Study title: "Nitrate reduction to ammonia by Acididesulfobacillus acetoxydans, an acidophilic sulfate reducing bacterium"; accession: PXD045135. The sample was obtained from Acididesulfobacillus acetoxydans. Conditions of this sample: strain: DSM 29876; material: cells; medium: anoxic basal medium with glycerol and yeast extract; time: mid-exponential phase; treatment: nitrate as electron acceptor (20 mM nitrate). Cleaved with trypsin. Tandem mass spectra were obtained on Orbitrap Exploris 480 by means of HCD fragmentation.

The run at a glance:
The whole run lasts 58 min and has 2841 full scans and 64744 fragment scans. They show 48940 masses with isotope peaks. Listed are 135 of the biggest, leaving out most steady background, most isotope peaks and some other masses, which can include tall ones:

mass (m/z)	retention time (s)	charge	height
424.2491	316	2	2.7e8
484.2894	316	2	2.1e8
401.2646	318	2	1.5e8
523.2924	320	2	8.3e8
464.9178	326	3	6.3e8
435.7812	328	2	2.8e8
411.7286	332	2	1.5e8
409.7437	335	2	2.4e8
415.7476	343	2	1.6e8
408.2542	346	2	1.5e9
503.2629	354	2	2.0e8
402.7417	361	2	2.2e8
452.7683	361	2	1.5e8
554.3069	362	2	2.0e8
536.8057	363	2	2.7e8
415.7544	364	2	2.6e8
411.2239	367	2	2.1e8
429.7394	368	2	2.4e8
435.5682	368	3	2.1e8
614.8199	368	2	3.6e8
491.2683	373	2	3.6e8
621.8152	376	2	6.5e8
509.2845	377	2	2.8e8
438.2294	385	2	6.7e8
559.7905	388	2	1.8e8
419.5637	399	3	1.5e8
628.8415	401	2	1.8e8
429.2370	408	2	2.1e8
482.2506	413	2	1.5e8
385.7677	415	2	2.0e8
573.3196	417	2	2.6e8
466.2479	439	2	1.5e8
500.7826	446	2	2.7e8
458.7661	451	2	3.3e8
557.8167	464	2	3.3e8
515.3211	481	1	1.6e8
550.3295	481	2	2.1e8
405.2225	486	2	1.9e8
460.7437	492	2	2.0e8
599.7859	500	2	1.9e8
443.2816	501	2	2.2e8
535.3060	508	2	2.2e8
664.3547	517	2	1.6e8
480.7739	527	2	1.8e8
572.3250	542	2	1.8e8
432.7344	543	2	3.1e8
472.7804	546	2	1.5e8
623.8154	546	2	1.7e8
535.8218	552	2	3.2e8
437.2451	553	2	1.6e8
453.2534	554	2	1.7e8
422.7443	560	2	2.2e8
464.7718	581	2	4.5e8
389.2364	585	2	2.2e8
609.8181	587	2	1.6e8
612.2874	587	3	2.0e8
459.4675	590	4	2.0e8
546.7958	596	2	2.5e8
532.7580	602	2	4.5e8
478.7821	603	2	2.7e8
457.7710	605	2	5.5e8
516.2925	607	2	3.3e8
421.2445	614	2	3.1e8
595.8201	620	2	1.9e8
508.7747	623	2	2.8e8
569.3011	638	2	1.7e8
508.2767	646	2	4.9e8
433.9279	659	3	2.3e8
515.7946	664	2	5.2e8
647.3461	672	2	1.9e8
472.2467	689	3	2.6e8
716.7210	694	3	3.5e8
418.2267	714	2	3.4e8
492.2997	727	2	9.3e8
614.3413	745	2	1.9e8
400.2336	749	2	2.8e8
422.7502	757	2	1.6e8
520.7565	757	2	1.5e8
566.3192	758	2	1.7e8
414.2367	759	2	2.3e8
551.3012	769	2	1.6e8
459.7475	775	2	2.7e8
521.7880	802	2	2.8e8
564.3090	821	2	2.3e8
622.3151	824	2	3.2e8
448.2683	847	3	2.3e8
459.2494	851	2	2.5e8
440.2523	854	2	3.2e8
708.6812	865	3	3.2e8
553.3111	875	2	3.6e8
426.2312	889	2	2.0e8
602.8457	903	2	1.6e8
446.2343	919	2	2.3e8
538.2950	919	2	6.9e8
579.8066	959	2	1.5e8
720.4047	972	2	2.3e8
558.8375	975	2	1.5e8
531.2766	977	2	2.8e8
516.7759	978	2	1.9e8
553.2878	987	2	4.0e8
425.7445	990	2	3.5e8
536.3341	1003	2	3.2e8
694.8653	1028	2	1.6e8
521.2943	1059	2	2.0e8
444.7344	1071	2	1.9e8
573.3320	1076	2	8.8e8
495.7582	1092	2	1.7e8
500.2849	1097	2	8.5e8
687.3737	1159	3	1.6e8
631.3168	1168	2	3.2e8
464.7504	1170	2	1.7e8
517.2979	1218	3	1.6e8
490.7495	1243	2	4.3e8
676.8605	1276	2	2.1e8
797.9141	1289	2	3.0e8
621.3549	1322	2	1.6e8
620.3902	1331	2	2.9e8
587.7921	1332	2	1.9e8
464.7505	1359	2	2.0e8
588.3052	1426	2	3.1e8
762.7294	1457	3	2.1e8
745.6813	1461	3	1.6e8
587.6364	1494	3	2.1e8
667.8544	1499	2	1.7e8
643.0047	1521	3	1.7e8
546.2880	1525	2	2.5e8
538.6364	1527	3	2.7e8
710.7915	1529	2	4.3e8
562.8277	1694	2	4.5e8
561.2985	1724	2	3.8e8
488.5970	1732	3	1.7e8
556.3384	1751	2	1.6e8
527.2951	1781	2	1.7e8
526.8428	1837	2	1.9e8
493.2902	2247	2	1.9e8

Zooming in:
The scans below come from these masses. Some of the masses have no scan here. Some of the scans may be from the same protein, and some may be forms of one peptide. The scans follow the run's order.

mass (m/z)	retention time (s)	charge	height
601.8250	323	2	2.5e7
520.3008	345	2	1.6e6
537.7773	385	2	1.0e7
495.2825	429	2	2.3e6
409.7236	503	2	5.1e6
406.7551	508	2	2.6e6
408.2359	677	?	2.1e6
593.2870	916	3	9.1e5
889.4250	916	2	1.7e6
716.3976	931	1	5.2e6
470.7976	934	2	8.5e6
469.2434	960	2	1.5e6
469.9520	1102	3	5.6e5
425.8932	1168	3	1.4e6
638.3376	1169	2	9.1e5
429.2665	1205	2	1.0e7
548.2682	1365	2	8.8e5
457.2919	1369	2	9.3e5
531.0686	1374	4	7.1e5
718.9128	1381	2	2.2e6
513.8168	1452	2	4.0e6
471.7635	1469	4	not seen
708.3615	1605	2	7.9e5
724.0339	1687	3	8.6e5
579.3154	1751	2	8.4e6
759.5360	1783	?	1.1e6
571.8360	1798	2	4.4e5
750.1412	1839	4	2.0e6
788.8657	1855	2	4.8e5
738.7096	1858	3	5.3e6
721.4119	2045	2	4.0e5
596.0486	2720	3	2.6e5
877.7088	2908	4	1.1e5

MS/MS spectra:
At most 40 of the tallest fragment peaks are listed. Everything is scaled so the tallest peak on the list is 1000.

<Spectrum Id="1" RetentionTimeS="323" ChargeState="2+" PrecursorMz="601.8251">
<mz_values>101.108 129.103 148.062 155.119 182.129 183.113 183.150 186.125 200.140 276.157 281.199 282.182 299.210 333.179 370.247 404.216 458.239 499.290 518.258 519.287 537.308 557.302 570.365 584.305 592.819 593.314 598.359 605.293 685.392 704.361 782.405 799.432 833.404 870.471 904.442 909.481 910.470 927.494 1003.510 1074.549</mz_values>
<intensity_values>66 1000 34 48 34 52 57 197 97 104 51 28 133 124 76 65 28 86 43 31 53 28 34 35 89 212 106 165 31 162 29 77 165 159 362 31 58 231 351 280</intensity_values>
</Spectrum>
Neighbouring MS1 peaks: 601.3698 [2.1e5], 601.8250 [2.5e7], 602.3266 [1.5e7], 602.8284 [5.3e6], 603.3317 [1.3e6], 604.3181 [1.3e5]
Ion assignments: 148.062 is y1, 276.157 is y2, 333.179 is y3, 404.216 is y4, 518.258 is y5, 605.293 is y6, 704.361 is y7, 833.404 is y8, 904.442 is y9, 1003.510 is y10, 1074.549 is y11, 200.140 is b2, 299.210 is b3, 370.247 is b4, 499.290 is b5, 598.359 is b6, 685.392 is b7, 799.432 is b8, 870.471 is b9, 927.494 is b10, 182.129 is b2-H2O, 183.113 is b2-NH3, 281.199 is b3-H2O, 282.182 is b3-NH3, 782.405 is b8-NH3, 909.481 is b10-H2O, 910.470 is b10-NH3, 101.108 is a1, 570.365 is a6, 592.819 is parent-H2O++, 593.314 is parent-NH3++, 186.125 is GK internal
Plausible peptides:
  KAVAEVSNAGKE | 99%
Source protein: Antitoxin (DEACI_1997, A0A8S0WZZ1)

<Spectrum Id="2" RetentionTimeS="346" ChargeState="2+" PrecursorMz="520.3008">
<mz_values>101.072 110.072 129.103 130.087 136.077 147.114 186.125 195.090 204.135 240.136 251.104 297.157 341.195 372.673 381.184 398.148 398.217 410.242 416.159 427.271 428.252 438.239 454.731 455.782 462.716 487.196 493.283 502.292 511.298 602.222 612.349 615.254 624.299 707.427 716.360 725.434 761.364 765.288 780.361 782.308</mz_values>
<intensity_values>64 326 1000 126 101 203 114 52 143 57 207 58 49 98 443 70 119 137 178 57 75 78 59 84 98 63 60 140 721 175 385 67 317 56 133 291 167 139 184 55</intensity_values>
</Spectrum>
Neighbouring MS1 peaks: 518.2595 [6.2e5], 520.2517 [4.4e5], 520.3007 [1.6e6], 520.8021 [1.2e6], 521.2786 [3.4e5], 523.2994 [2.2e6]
Ion assignments: 147.114 is y1, 204.135 is y2, 341.195 is y3, 398.217 is y4, 511.298 is y5, 612.349 is y6, 725.434 is y7, 427.271 is y8++, 455.782 is y9++, 428.252 is b4, 129.103 is y1-H2O, 130.087 is y1-NH3, 186.125 is y2-H2O, 707.427 is y7-H2O, 297.157 is b3-H2O, 410.242 is b4-H2O, 438.239 is b9-H2O++, 195.090 is GH internal, 110.072 is imm H
Plausible peptides:
  EGKLTLGHGK | 99%
Source protein: ParB-like nuclease domain protein (DEACI_0442, A0A8S0VVM7)
Another precursor seems to contribute: DYHGEYQK, 2+, precursor 520.23. Ions: 416.159 is b3, 602.222 is b5, 624.299 is y5, 761.364 is y6, 765.288 is b6

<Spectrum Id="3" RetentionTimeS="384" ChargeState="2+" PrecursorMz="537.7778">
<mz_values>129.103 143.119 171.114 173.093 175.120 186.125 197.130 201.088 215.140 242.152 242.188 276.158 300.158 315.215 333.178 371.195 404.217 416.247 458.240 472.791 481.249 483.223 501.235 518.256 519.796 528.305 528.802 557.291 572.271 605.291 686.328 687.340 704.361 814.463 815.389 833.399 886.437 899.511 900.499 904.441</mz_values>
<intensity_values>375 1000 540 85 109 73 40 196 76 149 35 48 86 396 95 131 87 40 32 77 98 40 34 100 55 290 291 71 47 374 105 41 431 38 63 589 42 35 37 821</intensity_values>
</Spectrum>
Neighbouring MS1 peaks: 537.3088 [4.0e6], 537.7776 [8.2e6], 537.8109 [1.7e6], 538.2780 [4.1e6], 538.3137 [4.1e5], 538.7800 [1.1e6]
Against scan 1, this peptide measures about 128.09 Da lighter. Recurring here: that scan's y2, y3, y4, y5, y6, y7, y8 and y9. Shifted by that mass: scan 1's b3 to 171.114 (b2 here), b4 to 242.152 (b3 here), b5 to 371.195 (b4 here), b7 to 557.291 (b6 here).
Ion assignments: 276.158 is y2, 333.178 is y3, 404.217 is y4, 518.256 is y5, 605.291 is y6, 704.361 is y7, 833.399 is y8, 904.441 is y9, 171.114 is b2, 242.152 is b3, 371.195 is b4, 557.291 is b6, 501.235 is y5-NH3, 687.340 is y7-NH3, 815.389 is y8-H2O, 886.437 is y9-H2O, 143.119 is a2, 173.093 is AE-CO internal, 186.125 is GK internal, 201.088 is AE internal, 300.158 is VAE internal
Plausible peptides:
  AVAEVSNAGKE | 99%
Source protein: Antitoxin (DEACI_1997, A0A8S0WZZ1)

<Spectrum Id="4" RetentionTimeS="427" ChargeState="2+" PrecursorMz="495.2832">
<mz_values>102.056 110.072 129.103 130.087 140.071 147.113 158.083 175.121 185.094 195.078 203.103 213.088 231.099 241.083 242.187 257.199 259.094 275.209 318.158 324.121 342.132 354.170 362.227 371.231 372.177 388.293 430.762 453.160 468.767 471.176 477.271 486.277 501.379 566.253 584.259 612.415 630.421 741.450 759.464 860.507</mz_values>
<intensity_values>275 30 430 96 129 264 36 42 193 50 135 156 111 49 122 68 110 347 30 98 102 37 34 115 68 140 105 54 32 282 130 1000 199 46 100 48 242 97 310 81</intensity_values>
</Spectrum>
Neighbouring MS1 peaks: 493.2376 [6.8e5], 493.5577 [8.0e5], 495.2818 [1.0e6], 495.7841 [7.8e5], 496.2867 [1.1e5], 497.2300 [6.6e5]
Ion assignments: 147.113 is y1, 275.209 is y2, 388.293 is y3, 501.379 is y4, 630.421 is y5, 759.464 is y6, 860.507 is y7, 430.762 is y7++, 231.099 is b2, 129.103 is y1-H2O, 130.087 is y1-NH3, 257.199 is y2-H2O, 612.415 is y5-H2O, 741.450 is y6-H2O, 371.231 is y6-H2O++, 213.088 is b2-H2O, 342.132 is b3-H2O, 471.176 is b4-H2O, 584.259 is b5-H2O, 102.056 is a1, 203.103 is a2, 486.277 is parent-H2O++, 241.083 is EE-H2O internal, 242.187 is IK internal, 259.094 is EE internal, 354.170 is EEL-H2O internal, 372.177 is EEL internal
Plausible peptides:
  ETEELIKK | 99%
Source protein: ParB-like nuclease domain protein (DEACI_0442, A0A8S0VVM7)

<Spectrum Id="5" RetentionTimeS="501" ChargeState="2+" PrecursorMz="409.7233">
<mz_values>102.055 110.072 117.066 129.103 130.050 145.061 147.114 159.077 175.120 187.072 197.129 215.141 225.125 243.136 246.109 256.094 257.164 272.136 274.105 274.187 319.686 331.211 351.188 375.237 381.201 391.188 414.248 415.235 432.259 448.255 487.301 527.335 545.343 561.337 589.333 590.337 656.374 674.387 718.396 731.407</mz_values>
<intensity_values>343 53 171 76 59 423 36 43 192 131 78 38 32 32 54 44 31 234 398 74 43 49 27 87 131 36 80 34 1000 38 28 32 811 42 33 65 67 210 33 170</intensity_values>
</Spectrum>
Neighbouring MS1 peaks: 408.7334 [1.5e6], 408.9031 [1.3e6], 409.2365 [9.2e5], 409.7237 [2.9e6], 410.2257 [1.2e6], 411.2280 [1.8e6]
Ion assignments: 175.120 is y1, 274.187 is y2, 375.237 is y3, 432.259 is y4, 545.343 is y5, 674.387 is y6, 731.407 is y7, 145.061 is b2, 274.105 is b3, 257.164 is y2-NH3, 414.248 is y4-H2O, 415.235 is y4-NH3, 527.335 is y5-H2O, 656.374 is y6-H2O, 256.094 is b3-H2O, 117.066 is a2, 246.109 is a3, 159.077 is GT internal, 187.072 is GE internal, 215.141 is EL-CO internal, 225.125 is EL-H2O internal, 243.136 is EL internal, 102.055 is imm E
Plausible peptides:
  SGELGTVR | 99%
Source protein: Oxidoreductase family, NAD-binding Rossmann fold (DEACI_3317, A0A8S0W4W3)

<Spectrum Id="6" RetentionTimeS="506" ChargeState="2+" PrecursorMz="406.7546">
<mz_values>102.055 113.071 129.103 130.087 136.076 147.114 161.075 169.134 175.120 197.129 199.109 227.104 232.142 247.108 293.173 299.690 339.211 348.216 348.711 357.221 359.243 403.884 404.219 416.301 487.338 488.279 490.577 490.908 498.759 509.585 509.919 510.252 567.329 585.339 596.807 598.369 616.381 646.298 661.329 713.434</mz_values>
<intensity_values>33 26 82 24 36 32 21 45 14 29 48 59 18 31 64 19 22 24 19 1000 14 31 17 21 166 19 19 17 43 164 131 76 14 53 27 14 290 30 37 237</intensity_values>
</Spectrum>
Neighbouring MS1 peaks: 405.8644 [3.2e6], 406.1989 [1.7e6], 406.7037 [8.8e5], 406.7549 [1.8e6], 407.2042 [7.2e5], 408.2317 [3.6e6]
Ion assignments: 147.114 is y1, 416.301 is y3, 487.338 is y4, 616.381 is y5, 713.434 is y6, 357.221 is y6++, 197.129 is b2, 129.103 is y1-H2O, 130.087 is y1-NH3, 598.369 is y5-H2O, 299.690 is y5-H2O++, 348.216 is y6-H2O++, 348.711 is y6-NH3++, 169.134 is a2, 199.109 is PE-CO internal, 227.104 is PE internal, 567.329 is PEAIR internal, 102.055 is imm E
Plausible peptides:
  VPEAIRK | 99%
Source protein: Small ribosomal subunit protein uS5 (rpsE, A0A8S0W1Z3)

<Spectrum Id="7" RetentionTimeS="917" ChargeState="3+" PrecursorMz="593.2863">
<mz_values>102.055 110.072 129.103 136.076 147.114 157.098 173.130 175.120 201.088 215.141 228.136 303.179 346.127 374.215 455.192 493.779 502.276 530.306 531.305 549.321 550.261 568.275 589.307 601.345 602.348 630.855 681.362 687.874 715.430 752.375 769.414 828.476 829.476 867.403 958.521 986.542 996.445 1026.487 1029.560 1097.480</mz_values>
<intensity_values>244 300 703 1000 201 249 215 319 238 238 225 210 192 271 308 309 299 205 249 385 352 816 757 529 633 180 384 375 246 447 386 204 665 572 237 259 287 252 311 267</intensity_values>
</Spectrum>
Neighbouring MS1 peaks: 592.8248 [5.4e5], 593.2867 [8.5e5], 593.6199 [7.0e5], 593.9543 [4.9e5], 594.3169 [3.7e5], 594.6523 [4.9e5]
Ion assignments: 175.120 is y1, 303.179 is y2, 374.215 is y3, 502.276 is y4, 589.307 is y5, 752.375 is y6, 867.403 is y7, 996.445 is y8, 1097.480 is y9, 455.192 is b4, 568.275 is b5, 681.362 is b6, 1026.487 is b9, 550.261 is b5-H2O, 215.141 is TI internal, 346.127 is TED internal, 102.055 is imm E, 110.072 is imm H, 136.076 is imm Y
Plausible peptides:
  HSETIITEDYSQAQR | 99%
Source protein: Gamma-glutamyl phosphate reductase (proA, A0A8S0WG84)
Another precursor seems to contribute: GVAENLAQVQR, 2+, precursor 592.83. Ions: 157.098 is b2, 228.136 is b3, 530.306 is y4, 601.345 is y5, 828.476 is y7

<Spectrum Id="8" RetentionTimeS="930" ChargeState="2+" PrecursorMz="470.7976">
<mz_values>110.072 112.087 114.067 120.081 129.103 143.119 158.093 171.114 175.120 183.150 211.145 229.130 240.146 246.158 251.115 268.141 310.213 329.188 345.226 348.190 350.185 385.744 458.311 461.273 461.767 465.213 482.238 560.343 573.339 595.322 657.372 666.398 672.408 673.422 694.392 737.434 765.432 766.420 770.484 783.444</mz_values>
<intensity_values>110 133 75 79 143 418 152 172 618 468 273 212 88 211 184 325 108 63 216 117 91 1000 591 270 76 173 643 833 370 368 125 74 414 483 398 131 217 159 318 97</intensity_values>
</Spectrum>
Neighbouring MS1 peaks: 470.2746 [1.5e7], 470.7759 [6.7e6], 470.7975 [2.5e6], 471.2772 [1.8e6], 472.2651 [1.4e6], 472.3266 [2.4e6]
Ion assignments: 348.190 is y3, 461.273 is y4, 560.343 is y5, 673.422 is y6, 770.484 is y7, 385.744 is y7++, 171.114 is b2, 129.103 is y1-H2O, 143.119 is a2, 310.213 is VPI internal
Plausible peptides:
  AVPIVINSK | 99%
Source protein: Gamma-glutamyl phosphate reductase (proA, A0A8S0WG84)

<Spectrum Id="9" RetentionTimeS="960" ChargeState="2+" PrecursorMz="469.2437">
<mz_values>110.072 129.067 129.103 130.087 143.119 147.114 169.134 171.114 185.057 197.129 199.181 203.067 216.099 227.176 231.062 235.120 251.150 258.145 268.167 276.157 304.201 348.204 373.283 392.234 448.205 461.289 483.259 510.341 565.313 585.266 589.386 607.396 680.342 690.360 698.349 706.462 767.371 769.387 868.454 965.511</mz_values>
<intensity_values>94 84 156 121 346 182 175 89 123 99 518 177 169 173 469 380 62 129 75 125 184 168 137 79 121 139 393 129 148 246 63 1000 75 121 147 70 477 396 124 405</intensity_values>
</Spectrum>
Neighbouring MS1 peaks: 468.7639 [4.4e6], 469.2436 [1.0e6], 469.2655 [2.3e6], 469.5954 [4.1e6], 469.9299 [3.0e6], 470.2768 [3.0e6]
Ion assignments: 565.313 is y4, 680.342 is y5, 767.371 is y6, 171.114 is b2, 258.145 is b3, 143.119 is a2
Plausible peptides:
  AVSDYLNR | 90%
Source protein: Site-specific DNA-methyltransferase (adenine-specific) (DEACI_0896, A0A8S0WLY5)
Another precursor seems to contribute: DDVPHLLK, 2+, precursor 468.76. Ions: 147.114 is y1, 231.062 is b2, 373.283 is y3, 510.341 is y4, 607.396 is y5, 706.462 is y6

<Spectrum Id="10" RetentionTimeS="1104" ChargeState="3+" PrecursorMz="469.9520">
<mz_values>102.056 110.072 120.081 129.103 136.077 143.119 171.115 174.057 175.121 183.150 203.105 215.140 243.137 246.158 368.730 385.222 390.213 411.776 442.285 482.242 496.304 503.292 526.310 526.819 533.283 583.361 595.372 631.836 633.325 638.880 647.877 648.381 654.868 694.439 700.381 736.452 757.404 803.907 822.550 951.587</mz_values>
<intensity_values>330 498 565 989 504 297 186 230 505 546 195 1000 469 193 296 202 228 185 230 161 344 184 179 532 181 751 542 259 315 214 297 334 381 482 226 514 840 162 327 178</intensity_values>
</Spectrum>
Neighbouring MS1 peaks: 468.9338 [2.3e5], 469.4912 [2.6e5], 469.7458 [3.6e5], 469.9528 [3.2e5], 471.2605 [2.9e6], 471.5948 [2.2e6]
Ion assignments: 175.121 is y1, 246.158 is y2, 496.304 is y4, 595.372 is y5, 694.439 is y6, 822.550 is y7, 411.776 is y7++, 951.587 is y8, 526.819 is y9++, 583.361 is y10++, 647.877 is y11++, 243.137 is b2, 638.880 is y11-H2O++, 215.140 is a2, 102.056 is imm E, 110.072 is imm H, 648.381 is y11++ isotope
Plausible peptides:
  LELTEKVVHIAR | 99%
Source protein: Small ribosomal subunit protein uS5 (rpsE, A0A8S0W1Z3)

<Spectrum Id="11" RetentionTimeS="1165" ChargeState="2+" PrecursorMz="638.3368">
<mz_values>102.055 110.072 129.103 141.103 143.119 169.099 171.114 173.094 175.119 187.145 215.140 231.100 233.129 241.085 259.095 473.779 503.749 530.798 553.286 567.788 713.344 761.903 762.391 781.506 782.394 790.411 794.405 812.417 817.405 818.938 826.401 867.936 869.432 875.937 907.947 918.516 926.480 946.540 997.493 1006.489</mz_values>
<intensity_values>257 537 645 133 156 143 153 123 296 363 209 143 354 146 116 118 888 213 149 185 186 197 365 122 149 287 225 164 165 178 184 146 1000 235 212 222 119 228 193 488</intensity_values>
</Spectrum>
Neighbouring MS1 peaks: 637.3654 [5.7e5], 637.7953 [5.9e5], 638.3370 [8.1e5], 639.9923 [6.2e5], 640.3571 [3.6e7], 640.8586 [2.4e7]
Ion assignments: 175.119 is y1, 713.344 is y5, 812.417 is y6, 869.432 is y7, 1006.489 is y8, 503.749 is y8++, 553.286 is y9++, 171.114 is b2, 143.119 is a2, 110.072 is imm H
Plausible peptides:
  GIVHGVNFNYR | 99%
Source protein: Oxidoreductase family, NAD-binding Rossmann fold (DEACI_3317, A0A8S0W4W3)

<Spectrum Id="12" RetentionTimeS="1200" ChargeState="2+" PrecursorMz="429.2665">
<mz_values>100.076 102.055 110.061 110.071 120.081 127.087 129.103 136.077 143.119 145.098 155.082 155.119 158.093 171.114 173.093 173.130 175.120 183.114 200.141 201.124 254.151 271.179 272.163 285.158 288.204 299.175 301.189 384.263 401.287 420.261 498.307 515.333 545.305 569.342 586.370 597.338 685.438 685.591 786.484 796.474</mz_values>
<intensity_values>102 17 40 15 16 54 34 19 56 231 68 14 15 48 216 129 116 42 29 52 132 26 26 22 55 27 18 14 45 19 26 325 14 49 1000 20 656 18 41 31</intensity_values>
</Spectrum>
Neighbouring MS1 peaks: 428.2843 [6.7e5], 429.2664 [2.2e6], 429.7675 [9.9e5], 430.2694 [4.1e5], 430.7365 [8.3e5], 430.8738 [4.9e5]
Ion assignments: 175.120 is y1, 288.204 is y2, 401.287 is y3, 515.333 is y4, 586.370 is y5, 685.438 is y6, 786.484 is y7, 173.093 is b2, 272.163 is b3, 158.093 is y1-NH3, 271.179 is y2-NH3, 384.263 is y3-NH3, 498.307 is y4-NH3, 569.342 is y5-NH3, 155.082 is b2-H2O, 254.151 is b3-H2O, 145.098 is a2, 420.261 is parent-H2O++, 143.119 is VA-CO internal, 171.114 is VA internal, 173.130 is TV-CO internal, 183.114 is TV-H2O internal, 201.124 is TV internal, 285.158 is VAN internal, 299.175 is ANL internal
Plausible peptides:
  ATVANLLR | 99%
Source protein: ParB-like nuclease domain protein (DEACI_0442, A0A8S0VVM7)

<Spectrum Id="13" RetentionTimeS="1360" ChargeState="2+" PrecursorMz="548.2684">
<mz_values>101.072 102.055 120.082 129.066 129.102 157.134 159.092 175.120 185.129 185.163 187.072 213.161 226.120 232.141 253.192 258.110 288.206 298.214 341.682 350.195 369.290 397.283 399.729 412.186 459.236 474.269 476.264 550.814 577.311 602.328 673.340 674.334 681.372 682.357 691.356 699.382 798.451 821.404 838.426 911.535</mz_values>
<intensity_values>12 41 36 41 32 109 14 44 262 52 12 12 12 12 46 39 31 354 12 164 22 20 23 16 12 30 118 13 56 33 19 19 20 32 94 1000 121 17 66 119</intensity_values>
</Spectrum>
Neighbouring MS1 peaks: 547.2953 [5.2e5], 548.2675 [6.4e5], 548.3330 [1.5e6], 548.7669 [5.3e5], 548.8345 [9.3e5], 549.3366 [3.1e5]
Ion assignments: 175.120 is y1, 232.141 is y2, 476.264 is y4, 577.311 is y5, 691.356 is y6, 838.426 is y7, 129.066 is b2, 258.110 is b3, 459.236 is y4-NH3, 673.340 is y6-H2O, 674.334 is y6-NH3, 821.404 is y7-NH3, 101.072 is a2, 102.055 is imm E, 120.082 is imm F
Plausible peptides:
  AGEFNTPFGR | 99%
Source protein: Site-specific DNA-methyltransferase (adenine-specific) (DEACI_0896, A0A8S0WLY5)
Another precursor seems to contribute: ALLVPQGELR, 2+, precursor 548.33. Ions: 185.129 is b2, 288.206 is y2, 298.214 is b3, 397.283 is b4, 474.269 is y4, 602.328 is y5, 699.382 is y6, 798.451 is y7, 911.535 is y8

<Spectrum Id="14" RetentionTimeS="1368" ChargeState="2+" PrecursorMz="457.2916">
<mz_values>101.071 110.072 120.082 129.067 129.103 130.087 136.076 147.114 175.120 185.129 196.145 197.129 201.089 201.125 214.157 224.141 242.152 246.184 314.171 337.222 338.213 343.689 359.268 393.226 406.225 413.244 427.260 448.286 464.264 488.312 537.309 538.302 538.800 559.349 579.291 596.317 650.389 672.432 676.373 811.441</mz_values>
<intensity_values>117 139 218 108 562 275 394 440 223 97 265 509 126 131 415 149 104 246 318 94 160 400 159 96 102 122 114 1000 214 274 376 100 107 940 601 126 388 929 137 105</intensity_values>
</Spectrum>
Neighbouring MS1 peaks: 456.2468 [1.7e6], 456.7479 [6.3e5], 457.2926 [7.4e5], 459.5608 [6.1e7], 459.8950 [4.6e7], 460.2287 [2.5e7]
Ion assignments: 147.114 is y1, 246.184 is y2, 359.268 is y3, 488.312 is y4, 559.349 is y5, 672.432 is y6, 242.152 is b2, 129.103 is y1-H2O, 130.087 is y1-NH3, 224.141 is b2-H2O, 337.222 is b3-H2O, 338.213 is b3-NH3, 537.309 is b5-H2O, 650.389 is b6-H2O, 101.071 is a1, 214.157 is a2, 448.286 is parent-H2O++, 185.129 is LA internal, 201.089 is AE internal, 314.171 is LAE internal, 413.244 is AEIV internal, 427.260 is ILAE internal
Plausible peptides:
  QILAEIVK | 99%
Source protein: Site-specific DNA-methyltransferase (adenine-specific) (DEACI_0896, A0A8S0WLY5)

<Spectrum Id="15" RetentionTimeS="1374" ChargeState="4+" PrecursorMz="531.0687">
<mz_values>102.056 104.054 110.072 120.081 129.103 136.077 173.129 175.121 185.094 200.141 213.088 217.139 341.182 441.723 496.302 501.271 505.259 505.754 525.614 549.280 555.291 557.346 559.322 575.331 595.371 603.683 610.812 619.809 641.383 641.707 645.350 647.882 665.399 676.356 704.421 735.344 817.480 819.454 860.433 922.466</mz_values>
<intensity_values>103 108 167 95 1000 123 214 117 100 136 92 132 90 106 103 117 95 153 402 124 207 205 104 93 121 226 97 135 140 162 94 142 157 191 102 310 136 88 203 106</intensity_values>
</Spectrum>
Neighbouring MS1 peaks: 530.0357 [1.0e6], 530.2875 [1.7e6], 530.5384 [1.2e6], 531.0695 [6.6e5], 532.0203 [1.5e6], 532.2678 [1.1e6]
Relative to scan 10, the neutral mass is about 713.41 Da heavier. The peaks in common include scan 10's y1, y4, y5 and y11++.
Ion assignments: 175.121 is y1, 496.302 is y4, 595.371 is y5, 647.882 is y11++, 704.421 is y12++, 603.683 is y16+++, 641.383 is y17+++, 200.141 is b2, 102.056 is imm E, 110.072 is imm H
Plausible peptides:
  AKIDASKLELTEKVVHIAR | 90%
Source protein: Small ribosomal subunit protein uS5 (rpsE, A0A8S0W1Z3)

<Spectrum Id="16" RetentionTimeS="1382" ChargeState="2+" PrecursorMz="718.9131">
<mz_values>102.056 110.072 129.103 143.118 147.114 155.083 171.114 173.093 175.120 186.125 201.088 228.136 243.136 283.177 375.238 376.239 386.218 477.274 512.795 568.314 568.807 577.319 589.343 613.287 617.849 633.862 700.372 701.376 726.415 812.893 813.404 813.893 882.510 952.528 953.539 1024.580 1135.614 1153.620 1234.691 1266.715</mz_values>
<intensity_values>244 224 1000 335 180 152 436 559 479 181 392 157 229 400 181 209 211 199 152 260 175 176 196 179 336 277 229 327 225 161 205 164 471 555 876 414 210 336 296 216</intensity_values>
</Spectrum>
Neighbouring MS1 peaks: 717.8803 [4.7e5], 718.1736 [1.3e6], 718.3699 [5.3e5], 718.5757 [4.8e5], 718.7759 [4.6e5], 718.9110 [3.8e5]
Ion assignments: 147.114 is y1, 726.415 is y6, 882.510 is y8, 953.539 is y9, 477.274 is y9++, 1024.580 is y10, 512.795 is y10++, 1153.620 is y11, 577.319 is y11++, 1266.715 is y12, 633.862 is y12++, 171.114 is b2, 129.103 is y1-H2O, 1135.614 is y11-H2O, 568.314 is y11-H2O++, 568.807 is y11-NH3++, 143.118 is a2, 173.093 is EA-CO internal, 201.088 is EA internal, 228.136 is AGV internal, 243.136 is LE internal, 102.056 is imm E, 110.072 is imm H
Plausible peptides:
  AVLEAAGVHDILTK | 99%
Source protein: Small ribosomal subunit protein uS5 (rpsE, A0A8S0W1Z3)

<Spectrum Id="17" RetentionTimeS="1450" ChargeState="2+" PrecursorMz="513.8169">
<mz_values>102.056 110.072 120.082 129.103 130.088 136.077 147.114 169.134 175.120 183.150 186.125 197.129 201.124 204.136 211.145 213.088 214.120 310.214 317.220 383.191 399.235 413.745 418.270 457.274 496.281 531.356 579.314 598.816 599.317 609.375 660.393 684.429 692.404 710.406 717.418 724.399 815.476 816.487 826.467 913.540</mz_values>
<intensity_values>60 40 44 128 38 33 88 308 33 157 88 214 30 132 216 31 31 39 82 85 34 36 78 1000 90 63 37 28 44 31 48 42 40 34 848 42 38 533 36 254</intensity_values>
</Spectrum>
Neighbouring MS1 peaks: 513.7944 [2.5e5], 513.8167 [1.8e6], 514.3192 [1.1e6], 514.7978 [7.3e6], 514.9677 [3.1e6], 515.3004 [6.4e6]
Ion assignments: 147.114 is y1, 204.136 is y2, 317.220 is y3, 418.270 is y4, 531.356 is y5, 660.393 is y6, 717.418 is y7, 816.487 is y8, 913.540 is y9, 457.274 is y9++, 211.145 is b2, 310.214 is b3, 496.281 is b5, 710.406 is b7, 129.103 is y1-H2O, 130.088 is y1-NH3, 186.125 is y2-H2O, 692.404 is b7-H2O, 183.150 is a2, 169.134 is PV-CO internal, 197.129 is PV internal, 383.191 is PVGE internal, 102.056 is imm E
Plausible peptides:
  LPVGELTLGK | 99%
Source protein: FlgN protein (DEACI_2048, A0A8S0X7C1)

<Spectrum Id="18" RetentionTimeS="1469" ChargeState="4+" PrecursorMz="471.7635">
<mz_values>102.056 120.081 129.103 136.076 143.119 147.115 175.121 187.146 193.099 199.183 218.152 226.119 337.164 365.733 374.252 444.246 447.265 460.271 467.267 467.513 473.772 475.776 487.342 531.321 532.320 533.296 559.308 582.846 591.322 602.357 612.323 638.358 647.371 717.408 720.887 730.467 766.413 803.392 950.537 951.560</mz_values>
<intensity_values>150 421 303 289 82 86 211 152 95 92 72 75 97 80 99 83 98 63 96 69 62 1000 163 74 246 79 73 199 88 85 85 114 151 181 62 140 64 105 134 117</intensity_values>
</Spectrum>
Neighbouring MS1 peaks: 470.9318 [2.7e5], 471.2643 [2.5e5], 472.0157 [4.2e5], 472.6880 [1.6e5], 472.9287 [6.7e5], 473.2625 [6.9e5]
Ion assignments: 175.121 is y1, 374.252 is y3, 487.342 is y4, 730.467 is y6, 365.733 is y6++, 447.265 is y7++, 950.537 is y8, 475.776 is y8++, 532.320 is y9++, 582.846 is y10++, 647.371 is y11++, 720.887 is y12++, 444.246 is b4, 591.322 is b5, 638.358 is y11-H2O++, 226.119 is b2-H2O, 803.392 is b7-H2O, 467.267 is parent-H2O++++, 467.513 is parent-NH3++++, 102.056 is imm E, 120.081 is imm F, 136.076 is imm Y
Plausible peptides:
  DKSIFETIGYDKLAKR | 98%
Source protein: DUF362 domain-containing protein (DEACI_1875, A0A8S0WFN9)

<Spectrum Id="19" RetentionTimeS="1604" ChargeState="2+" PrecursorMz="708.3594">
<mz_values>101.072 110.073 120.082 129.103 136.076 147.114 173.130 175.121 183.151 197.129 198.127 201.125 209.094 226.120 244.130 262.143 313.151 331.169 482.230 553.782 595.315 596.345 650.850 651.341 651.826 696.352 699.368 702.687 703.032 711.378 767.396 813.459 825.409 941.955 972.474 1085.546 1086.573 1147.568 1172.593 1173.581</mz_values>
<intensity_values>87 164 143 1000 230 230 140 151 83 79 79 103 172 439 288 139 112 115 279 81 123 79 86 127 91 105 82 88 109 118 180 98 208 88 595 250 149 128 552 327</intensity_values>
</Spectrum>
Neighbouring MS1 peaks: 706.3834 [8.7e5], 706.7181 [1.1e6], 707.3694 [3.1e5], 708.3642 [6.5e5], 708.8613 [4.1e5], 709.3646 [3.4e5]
Ion assignments: 147.114 is y1, 262.143 is y2, 482.230 is y4, 595.315 is y5, 696.352 is y6, 825.409 is y7, 972.474 is y8, 1085.546 is y9, 1172.593 is y10, 650.850 is y11++, 244.130 is b2, 331.169 is b3, 129.103 is y1-H2O, 226.120 is b2-H2O, 313.151 is b3-H2O, 699.368 is parent-H2O++, 173.130 is SI-CO internal, 201.125 is SI internal, 120.082 is imm F, 136.076 is imm Y
Plausible peptides:
  DKSIFETIGYDK | 99%
Source protein: DUF362 domain-containing protein (DEACI_1875, A0A8S0WFN9)

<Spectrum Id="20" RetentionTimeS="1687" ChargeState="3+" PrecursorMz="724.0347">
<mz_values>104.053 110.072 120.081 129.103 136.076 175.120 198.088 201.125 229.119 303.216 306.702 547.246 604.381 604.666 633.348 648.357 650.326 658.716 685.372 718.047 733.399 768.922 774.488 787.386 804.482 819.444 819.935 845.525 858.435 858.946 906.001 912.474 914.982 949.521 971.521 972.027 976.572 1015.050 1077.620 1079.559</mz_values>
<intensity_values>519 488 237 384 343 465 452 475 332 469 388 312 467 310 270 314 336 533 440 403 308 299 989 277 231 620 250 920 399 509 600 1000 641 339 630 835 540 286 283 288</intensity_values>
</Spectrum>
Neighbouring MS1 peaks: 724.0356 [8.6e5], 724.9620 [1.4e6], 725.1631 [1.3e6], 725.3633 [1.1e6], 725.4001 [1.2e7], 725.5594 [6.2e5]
Ion assignments: 175.120 is y1, 303.216 is y2, 604.381 is y5, 774.488 is y7, 845.525 is y8, 976.572 is y9, 1077.620 is y10, 547.246 is b11++, 912.474 is y17-NH3++, 198.088 is b3-H2O, 104.053 is imm M, 110.072 is imm H
Plausible peptides:
  GSANPHNMVNATMAGLTSLKR | 90%
Source protein: Small ribosomal subunit protein uS5 (rpsE, A0A8S0W1Z3)

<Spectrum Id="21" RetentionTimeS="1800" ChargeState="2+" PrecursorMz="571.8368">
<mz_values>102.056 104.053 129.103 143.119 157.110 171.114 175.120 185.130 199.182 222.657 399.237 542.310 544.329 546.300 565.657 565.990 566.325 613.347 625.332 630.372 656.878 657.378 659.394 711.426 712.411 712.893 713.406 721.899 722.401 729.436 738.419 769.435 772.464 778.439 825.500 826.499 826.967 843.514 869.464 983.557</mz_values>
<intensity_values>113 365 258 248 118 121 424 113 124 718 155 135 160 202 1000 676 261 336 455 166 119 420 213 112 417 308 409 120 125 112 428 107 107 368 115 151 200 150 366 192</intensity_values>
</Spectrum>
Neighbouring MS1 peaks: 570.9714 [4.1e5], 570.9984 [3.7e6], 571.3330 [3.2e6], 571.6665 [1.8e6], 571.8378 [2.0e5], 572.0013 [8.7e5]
Ion assignments: 175.120 is y1, 546.300 is y5, 659.394 is y6, 772.464 is y7, 843.514 is y8, 171.114 is b2, 869.464 is b9, 157.110 is y1-H2O, 825.500 is y8-H2O, 143.119 is a2, 102.056 is imm E
Plausible peptides:
  GLEALLASNVR | 99%
Source protein: ParB-like nuclease domain protein (DEACI_0442, A0A8S0VVM7)
Another precursor seems to contribute: RLEPELMLVADRLR, 3+, precursor 571.00. Ions: 399.237 is b3, 625.332 is b5, 630.372 is y5, 729.436 is y6, 738.419 is b6

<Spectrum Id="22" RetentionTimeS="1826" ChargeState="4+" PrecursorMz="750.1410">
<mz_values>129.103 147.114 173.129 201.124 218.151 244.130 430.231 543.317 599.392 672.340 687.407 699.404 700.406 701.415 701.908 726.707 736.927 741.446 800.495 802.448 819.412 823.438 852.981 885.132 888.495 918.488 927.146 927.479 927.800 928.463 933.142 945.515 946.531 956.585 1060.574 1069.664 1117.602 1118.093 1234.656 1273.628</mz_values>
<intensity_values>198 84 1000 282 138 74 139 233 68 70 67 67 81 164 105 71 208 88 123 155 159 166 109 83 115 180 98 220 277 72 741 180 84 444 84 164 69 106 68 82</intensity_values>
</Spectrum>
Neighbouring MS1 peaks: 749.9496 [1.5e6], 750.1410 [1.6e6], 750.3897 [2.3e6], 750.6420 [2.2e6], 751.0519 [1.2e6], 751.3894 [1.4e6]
Ion assignments: 147.114 is y1, 218.151 is y2, 802.448 is y7, 701.415 is y13++, 736.927 is y14++, 852.981 is y16++, 888.495 is y17++, 945.515 is y18++, 1060.574 is y20++, 1117.602 is y21++, 1234.656 is y23++, 823.438 is y23+++, 885.132 is y25+++, 933.142 is y27+++, 201.124 is b2, 927.479 is b27+++, 129.103 is y1-H2O, 173.129 is a2
Plausible peptides:
  SLGSANPHNMVNATMAGLTSLKRAEEVAK | 90%
Source protein: Small ribosomal subunit protein uS5 (rpsE, A0A8S0W1Z3)
Another precursor seems to contribute: VSDKIGVIENLLAK, 2+, precursor 749.95. Ions: 430.231 is b4, 543.317 is b5, 687.407 is y6, 800.495 is y7, 956.585 is y9, 1069.664 is y10

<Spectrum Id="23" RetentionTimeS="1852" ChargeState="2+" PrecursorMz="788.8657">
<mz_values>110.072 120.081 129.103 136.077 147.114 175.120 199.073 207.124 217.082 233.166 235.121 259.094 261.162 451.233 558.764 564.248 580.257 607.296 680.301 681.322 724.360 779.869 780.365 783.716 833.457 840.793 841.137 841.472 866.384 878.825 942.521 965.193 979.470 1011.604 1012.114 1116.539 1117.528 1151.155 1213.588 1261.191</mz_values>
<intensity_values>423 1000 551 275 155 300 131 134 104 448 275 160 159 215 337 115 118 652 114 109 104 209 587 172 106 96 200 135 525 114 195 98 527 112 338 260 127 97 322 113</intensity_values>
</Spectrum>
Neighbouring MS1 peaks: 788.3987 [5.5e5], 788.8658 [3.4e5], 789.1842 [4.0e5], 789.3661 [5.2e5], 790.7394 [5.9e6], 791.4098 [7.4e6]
Ion assignments: 175.120 is y1, 451.233 is y3, 680.301 is y5, 866.384 is y6, 979.470 is y7, 1116.539 is y8, 558.764 is y8++, 1213.588 is y9, 607.296 is y9++, 724.360 is y11++, 217.082 is b2, 199.073 is b2-H2O, 580.257 is b5-H2O, 779.869 is parent-H2O++, 780.365 is parent-NH3++, 207.124 is PH-CO internal, 235.121 is PH internal, 110.072 is imm H, 120.081 is imm F
Plausible peptides:
  ESFPHLWNDFER | 99%
Source protein: DNA repair protein RecO (recO, A0A8S0XDF5)

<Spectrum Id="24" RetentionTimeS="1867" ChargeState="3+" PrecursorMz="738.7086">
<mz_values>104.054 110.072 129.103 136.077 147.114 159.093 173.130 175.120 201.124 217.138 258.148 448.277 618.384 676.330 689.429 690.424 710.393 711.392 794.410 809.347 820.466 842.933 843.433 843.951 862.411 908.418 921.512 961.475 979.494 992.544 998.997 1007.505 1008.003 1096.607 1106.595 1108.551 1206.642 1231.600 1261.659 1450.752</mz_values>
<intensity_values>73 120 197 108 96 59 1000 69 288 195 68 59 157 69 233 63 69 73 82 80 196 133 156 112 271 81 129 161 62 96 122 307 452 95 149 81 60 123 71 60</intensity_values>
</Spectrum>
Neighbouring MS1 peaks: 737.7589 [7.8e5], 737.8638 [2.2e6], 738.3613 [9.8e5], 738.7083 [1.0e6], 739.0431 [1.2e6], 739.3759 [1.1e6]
Relative to scan 22, the neutral mass is about 783.43 Da lighter. Shared peaks include that scan's b2 and y1. Shifted by that mass, divided by the ion's charge: that scan's y23++ to 842.933 (y16++ here).
Ion assignments: 147.114 is y1, 448.277 is y4, 618.384 is y6, 689.429 is y7, 820.466 is y8, 921.512 is y9, 992.544 is y10, 1106.595 is y11, 1450.752 is y14, 794.410 is y15++, 842.933 is y16++, 1007.505 is y20++, 201.124 is b2, 258.148 is b3, 129.103 is y1-H2O, 998.997 is y20-NH3++, 173.130 is a2, 104.054 is imm M, 110.072 is imm H, 843.433 is y16++ isotope, 1008.003 is y20++ isotope
Plausible peptides:
  SLGSANPHNMVNATMAGLTSLK | 99%
Source protein: Small ribosomal subunit protein uS5 (rpsE, A0A8S0W1Z3)

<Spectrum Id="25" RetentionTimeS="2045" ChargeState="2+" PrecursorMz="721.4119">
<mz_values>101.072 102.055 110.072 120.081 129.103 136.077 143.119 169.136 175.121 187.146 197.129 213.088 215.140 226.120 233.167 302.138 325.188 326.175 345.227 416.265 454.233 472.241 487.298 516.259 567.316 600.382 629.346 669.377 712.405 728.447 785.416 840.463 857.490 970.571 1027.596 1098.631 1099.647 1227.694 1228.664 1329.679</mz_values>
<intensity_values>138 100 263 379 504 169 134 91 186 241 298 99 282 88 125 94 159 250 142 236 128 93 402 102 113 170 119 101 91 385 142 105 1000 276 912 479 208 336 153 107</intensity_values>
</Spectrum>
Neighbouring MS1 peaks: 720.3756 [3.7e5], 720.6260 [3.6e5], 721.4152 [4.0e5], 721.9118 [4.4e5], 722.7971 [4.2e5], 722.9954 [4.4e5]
Ion assignments: 175.121 is y1, 345.227 is y3, 416.265 is y4, 487.298 is y5, 600.382 is y6, 728.447 is y7, 857.490 is y8, 970.571 is y9, 1027.596 is y10, 1098.631 is y11, 1227.694 is y12, 215.140 is b2, 472.241 is b5, 840.463 is y8-NH3, 197.129 is b2-H2O, 326.175 is b3-H2O, 454.233 is b5-H2O, 567.316 is b6-H2O, 187.146 is a2, 712.405 is parent-H2O++, 302.138 is TEA internal, 101.072 is imm Q, 102.055 is imm E
Plausible peptides:
  LTEAGIEQLAAGLR | 99%
Source protein: Gamma-glutamyl phosphate reductase (proA, A0A8S0WG84)

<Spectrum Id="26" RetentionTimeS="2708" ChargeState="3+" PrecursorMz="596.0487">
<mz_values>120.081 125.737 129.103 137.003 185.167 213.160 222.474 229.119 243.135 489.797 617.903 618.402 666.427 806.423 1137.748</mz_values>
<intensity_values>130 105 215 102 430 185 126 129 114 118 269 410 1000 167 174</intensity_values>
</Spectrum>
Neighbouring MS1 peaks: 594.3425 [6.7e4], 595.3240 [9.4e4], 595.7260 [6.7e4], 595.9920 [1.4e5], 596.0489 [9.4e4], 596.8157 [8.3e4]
Ion assignments: 1137.748 is y10, 617.903 is y11++, 666.427 is y12++, 213.160 is b2, 129.103 is y1-H2O, 185.167 is a2, 243.135 is IE internal
Plausible peptides:
  VIELPPPLLVLLREGK | 90%
Source protein: ParB-like nuclease domain protein (DEACI_0442, A0A8S0VVM7)

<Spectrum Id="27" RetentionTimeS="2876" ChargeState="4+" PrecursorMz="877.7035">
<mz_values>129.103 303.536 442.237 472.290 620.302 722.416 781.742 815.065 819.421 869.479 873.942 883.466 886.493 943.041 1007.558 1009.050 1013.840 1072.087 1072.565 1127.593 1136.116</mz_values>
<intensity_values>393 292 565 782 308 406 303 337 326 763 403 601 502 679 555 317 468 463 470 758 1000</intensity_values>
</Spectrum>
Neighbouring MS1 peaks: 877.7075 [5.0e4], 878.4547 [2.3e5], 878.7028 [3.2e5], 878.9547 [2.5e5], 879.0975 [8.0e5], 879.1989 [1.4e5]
Ion assignments: 886.493 is y16++, 943.041 is y17++, 1007.558 is y18++, 1072.087 is y19++, 1136.116 is y20++, 129.103 is y1-H2O, 1127.593 is y20-NH3++
Plausible peptides:
  LGENYAQFNSIQEELETVIAAIREKQGSNQK | 60%
Source protein: FlgN protein (DEACI_2048, A0A8S0X7C1), if the peptide is right

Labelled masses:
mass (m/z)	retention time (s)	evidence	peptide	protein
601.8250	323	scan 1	KAVAEVSNAGKE	Antitoxin (A0A8S0WZZ1)
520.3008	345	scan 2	EGKLTLGHGK	ParB-like nuclease domain protein (A0A8S0VVM7)
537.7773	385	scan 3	AVAEVSNAGKE	Antitoxin (A0A8S0WZZ1)
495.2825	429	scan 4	ETEELIKK	ParB-like nuclease domain protein (A0A8S0VVM7)
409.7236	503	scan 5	SGELGTVR	Oxidoreductase family, NAD-binding Rossmann fold (A0A8S0W4W3)
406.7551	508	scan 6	VPEAIRK	rpsE
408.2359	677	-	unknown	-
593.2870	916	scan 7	HSETIITEDYSQAQR	proA
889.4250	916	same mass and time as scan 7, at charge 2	HSETIITEDYSQAQR	proA
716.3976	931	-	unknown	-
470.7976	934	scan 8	AVPIVINSK	proA
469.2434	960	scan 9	AVSDYLNR	Site-specific DNA-methyltransferase (adenine-specific) (A0A8S0WLY5)
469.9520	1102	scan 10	LELTEKVVHIAR	rpsE
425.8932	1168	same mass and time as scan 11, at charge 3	GIVHGVNFNYR	Oxidoreductase family, NAD-binding Rossmann fold (A0A8S0W4W3)
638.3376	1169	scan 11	GIVHGVNFNYR	Oxidoreductase family, NAD-binding Rossmann fold (A0A8S0W4W3)
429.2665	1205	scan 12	ATVANLLR	ParB-like nuclease domain protein (A0A8S0VVM7)
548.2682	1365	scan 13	AGEFNTPFGR	Site-specific DNA-methyltransferase (adenine-specific) (A0A8S0WLY5)
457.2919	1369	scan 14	QILAEIVK	Site-specific DNA-methyltransferase (adenine-specific) (A0A8S0WLY5)
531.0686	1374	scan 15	AKIDASKLELTEKVVHIAR	rpsE
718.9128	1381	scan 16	AVLEAAGVHDILTK	rpsE
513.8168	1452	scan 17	LPVGELTLGK	FlgN protein (A0A8S0X7C1)
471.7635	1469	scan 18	DKSIFETIGYDKLAKR	DUF362 domain-containing protein (A0A8S0WFN9)
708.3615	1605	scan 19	DKSIFETIGYDK	DUF362 domain-containing protein (A0A8S0WFN9)
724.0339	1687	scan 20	GSANPHNMVNATMAGLTSLKR	rpsE
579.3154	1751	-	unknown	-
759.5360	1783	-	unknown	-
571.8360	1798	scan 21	GLEALLASNVR	ParB-like nuclease domain protein (A0A8S0VVM7)
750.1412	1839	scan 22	SLGSANPHNMVNATMAGLTSLKRAEEVAK	rpsE
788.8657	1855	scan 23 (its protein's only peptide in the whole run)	ESFPHLWNDFER	recO (rests on one peptide)
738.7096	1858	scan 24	SLGSANPHNMVNATMAGLTSLK	rpsE
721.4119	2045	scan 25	LTEAGIEQLAAGLR	proA
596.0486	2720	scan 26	VIELPPPLLVLLREGK	ParB-like nuclease domain protein (A0A8S0VVM7)
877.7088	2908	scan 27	LGENYAQFNSIQEELETVIAAIREKQGSNQK (uncertain)	FlgN protein (A0A8S0X7C1), if the peptide is right

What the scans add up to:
- Scans 1 and 3: 2 peptides of Antitoxin (DEACI_1997, A0A8S0WZZ1). These scans cover residues 83-94 of its 94 residues.
- Scans 2, 4, 12, 21 and 26: 5 peptides of ParB-like nuclease domain protein (DEACI_0442, A0A8S0VVM7). These scans cover residues 9-19, 153-183 and 210-217 of its 283 residues.
- Scans 5 and 11: 2 peptides of Oxidoreductase family, NAD-binding Rossmann fold (DEACI_3317, A0A8S0W4W3). These scans cover residues 116-126 and 140-147 of its 404 residues.
- Scans 6, 10, 15, 16, 20, 22 and 24: 7 peptides of Small ribosomal subunit protein uS5 (rpsE, A0A8S0W1Z3). These scans cover residues 2-20, 56-62 and 113-155 of its 166 residues.
- Scans 7, 8 and 25: 3 peptides of Gamma-glutamyl phosphate reductase (proA, A0A8S0WG84). These scans cover residues 72-85, 241-249 and 339-353 of its 415 residues.
- Scans 9, 13 and 14: 3 peptides of Site-specific DNA-methyltransferase (adenine-specific) (DEACI_0896, A0A8S0WLY5). These scans cover residues 29-36, 143-152 and 166-173 of its 293 residues.
- Scans 18 and 19: 2 peptides of DUF362 domain-containing protein (DEACI_1875, A0A8S0WFN9). These scans cover residues 93-108 of its 431 residues.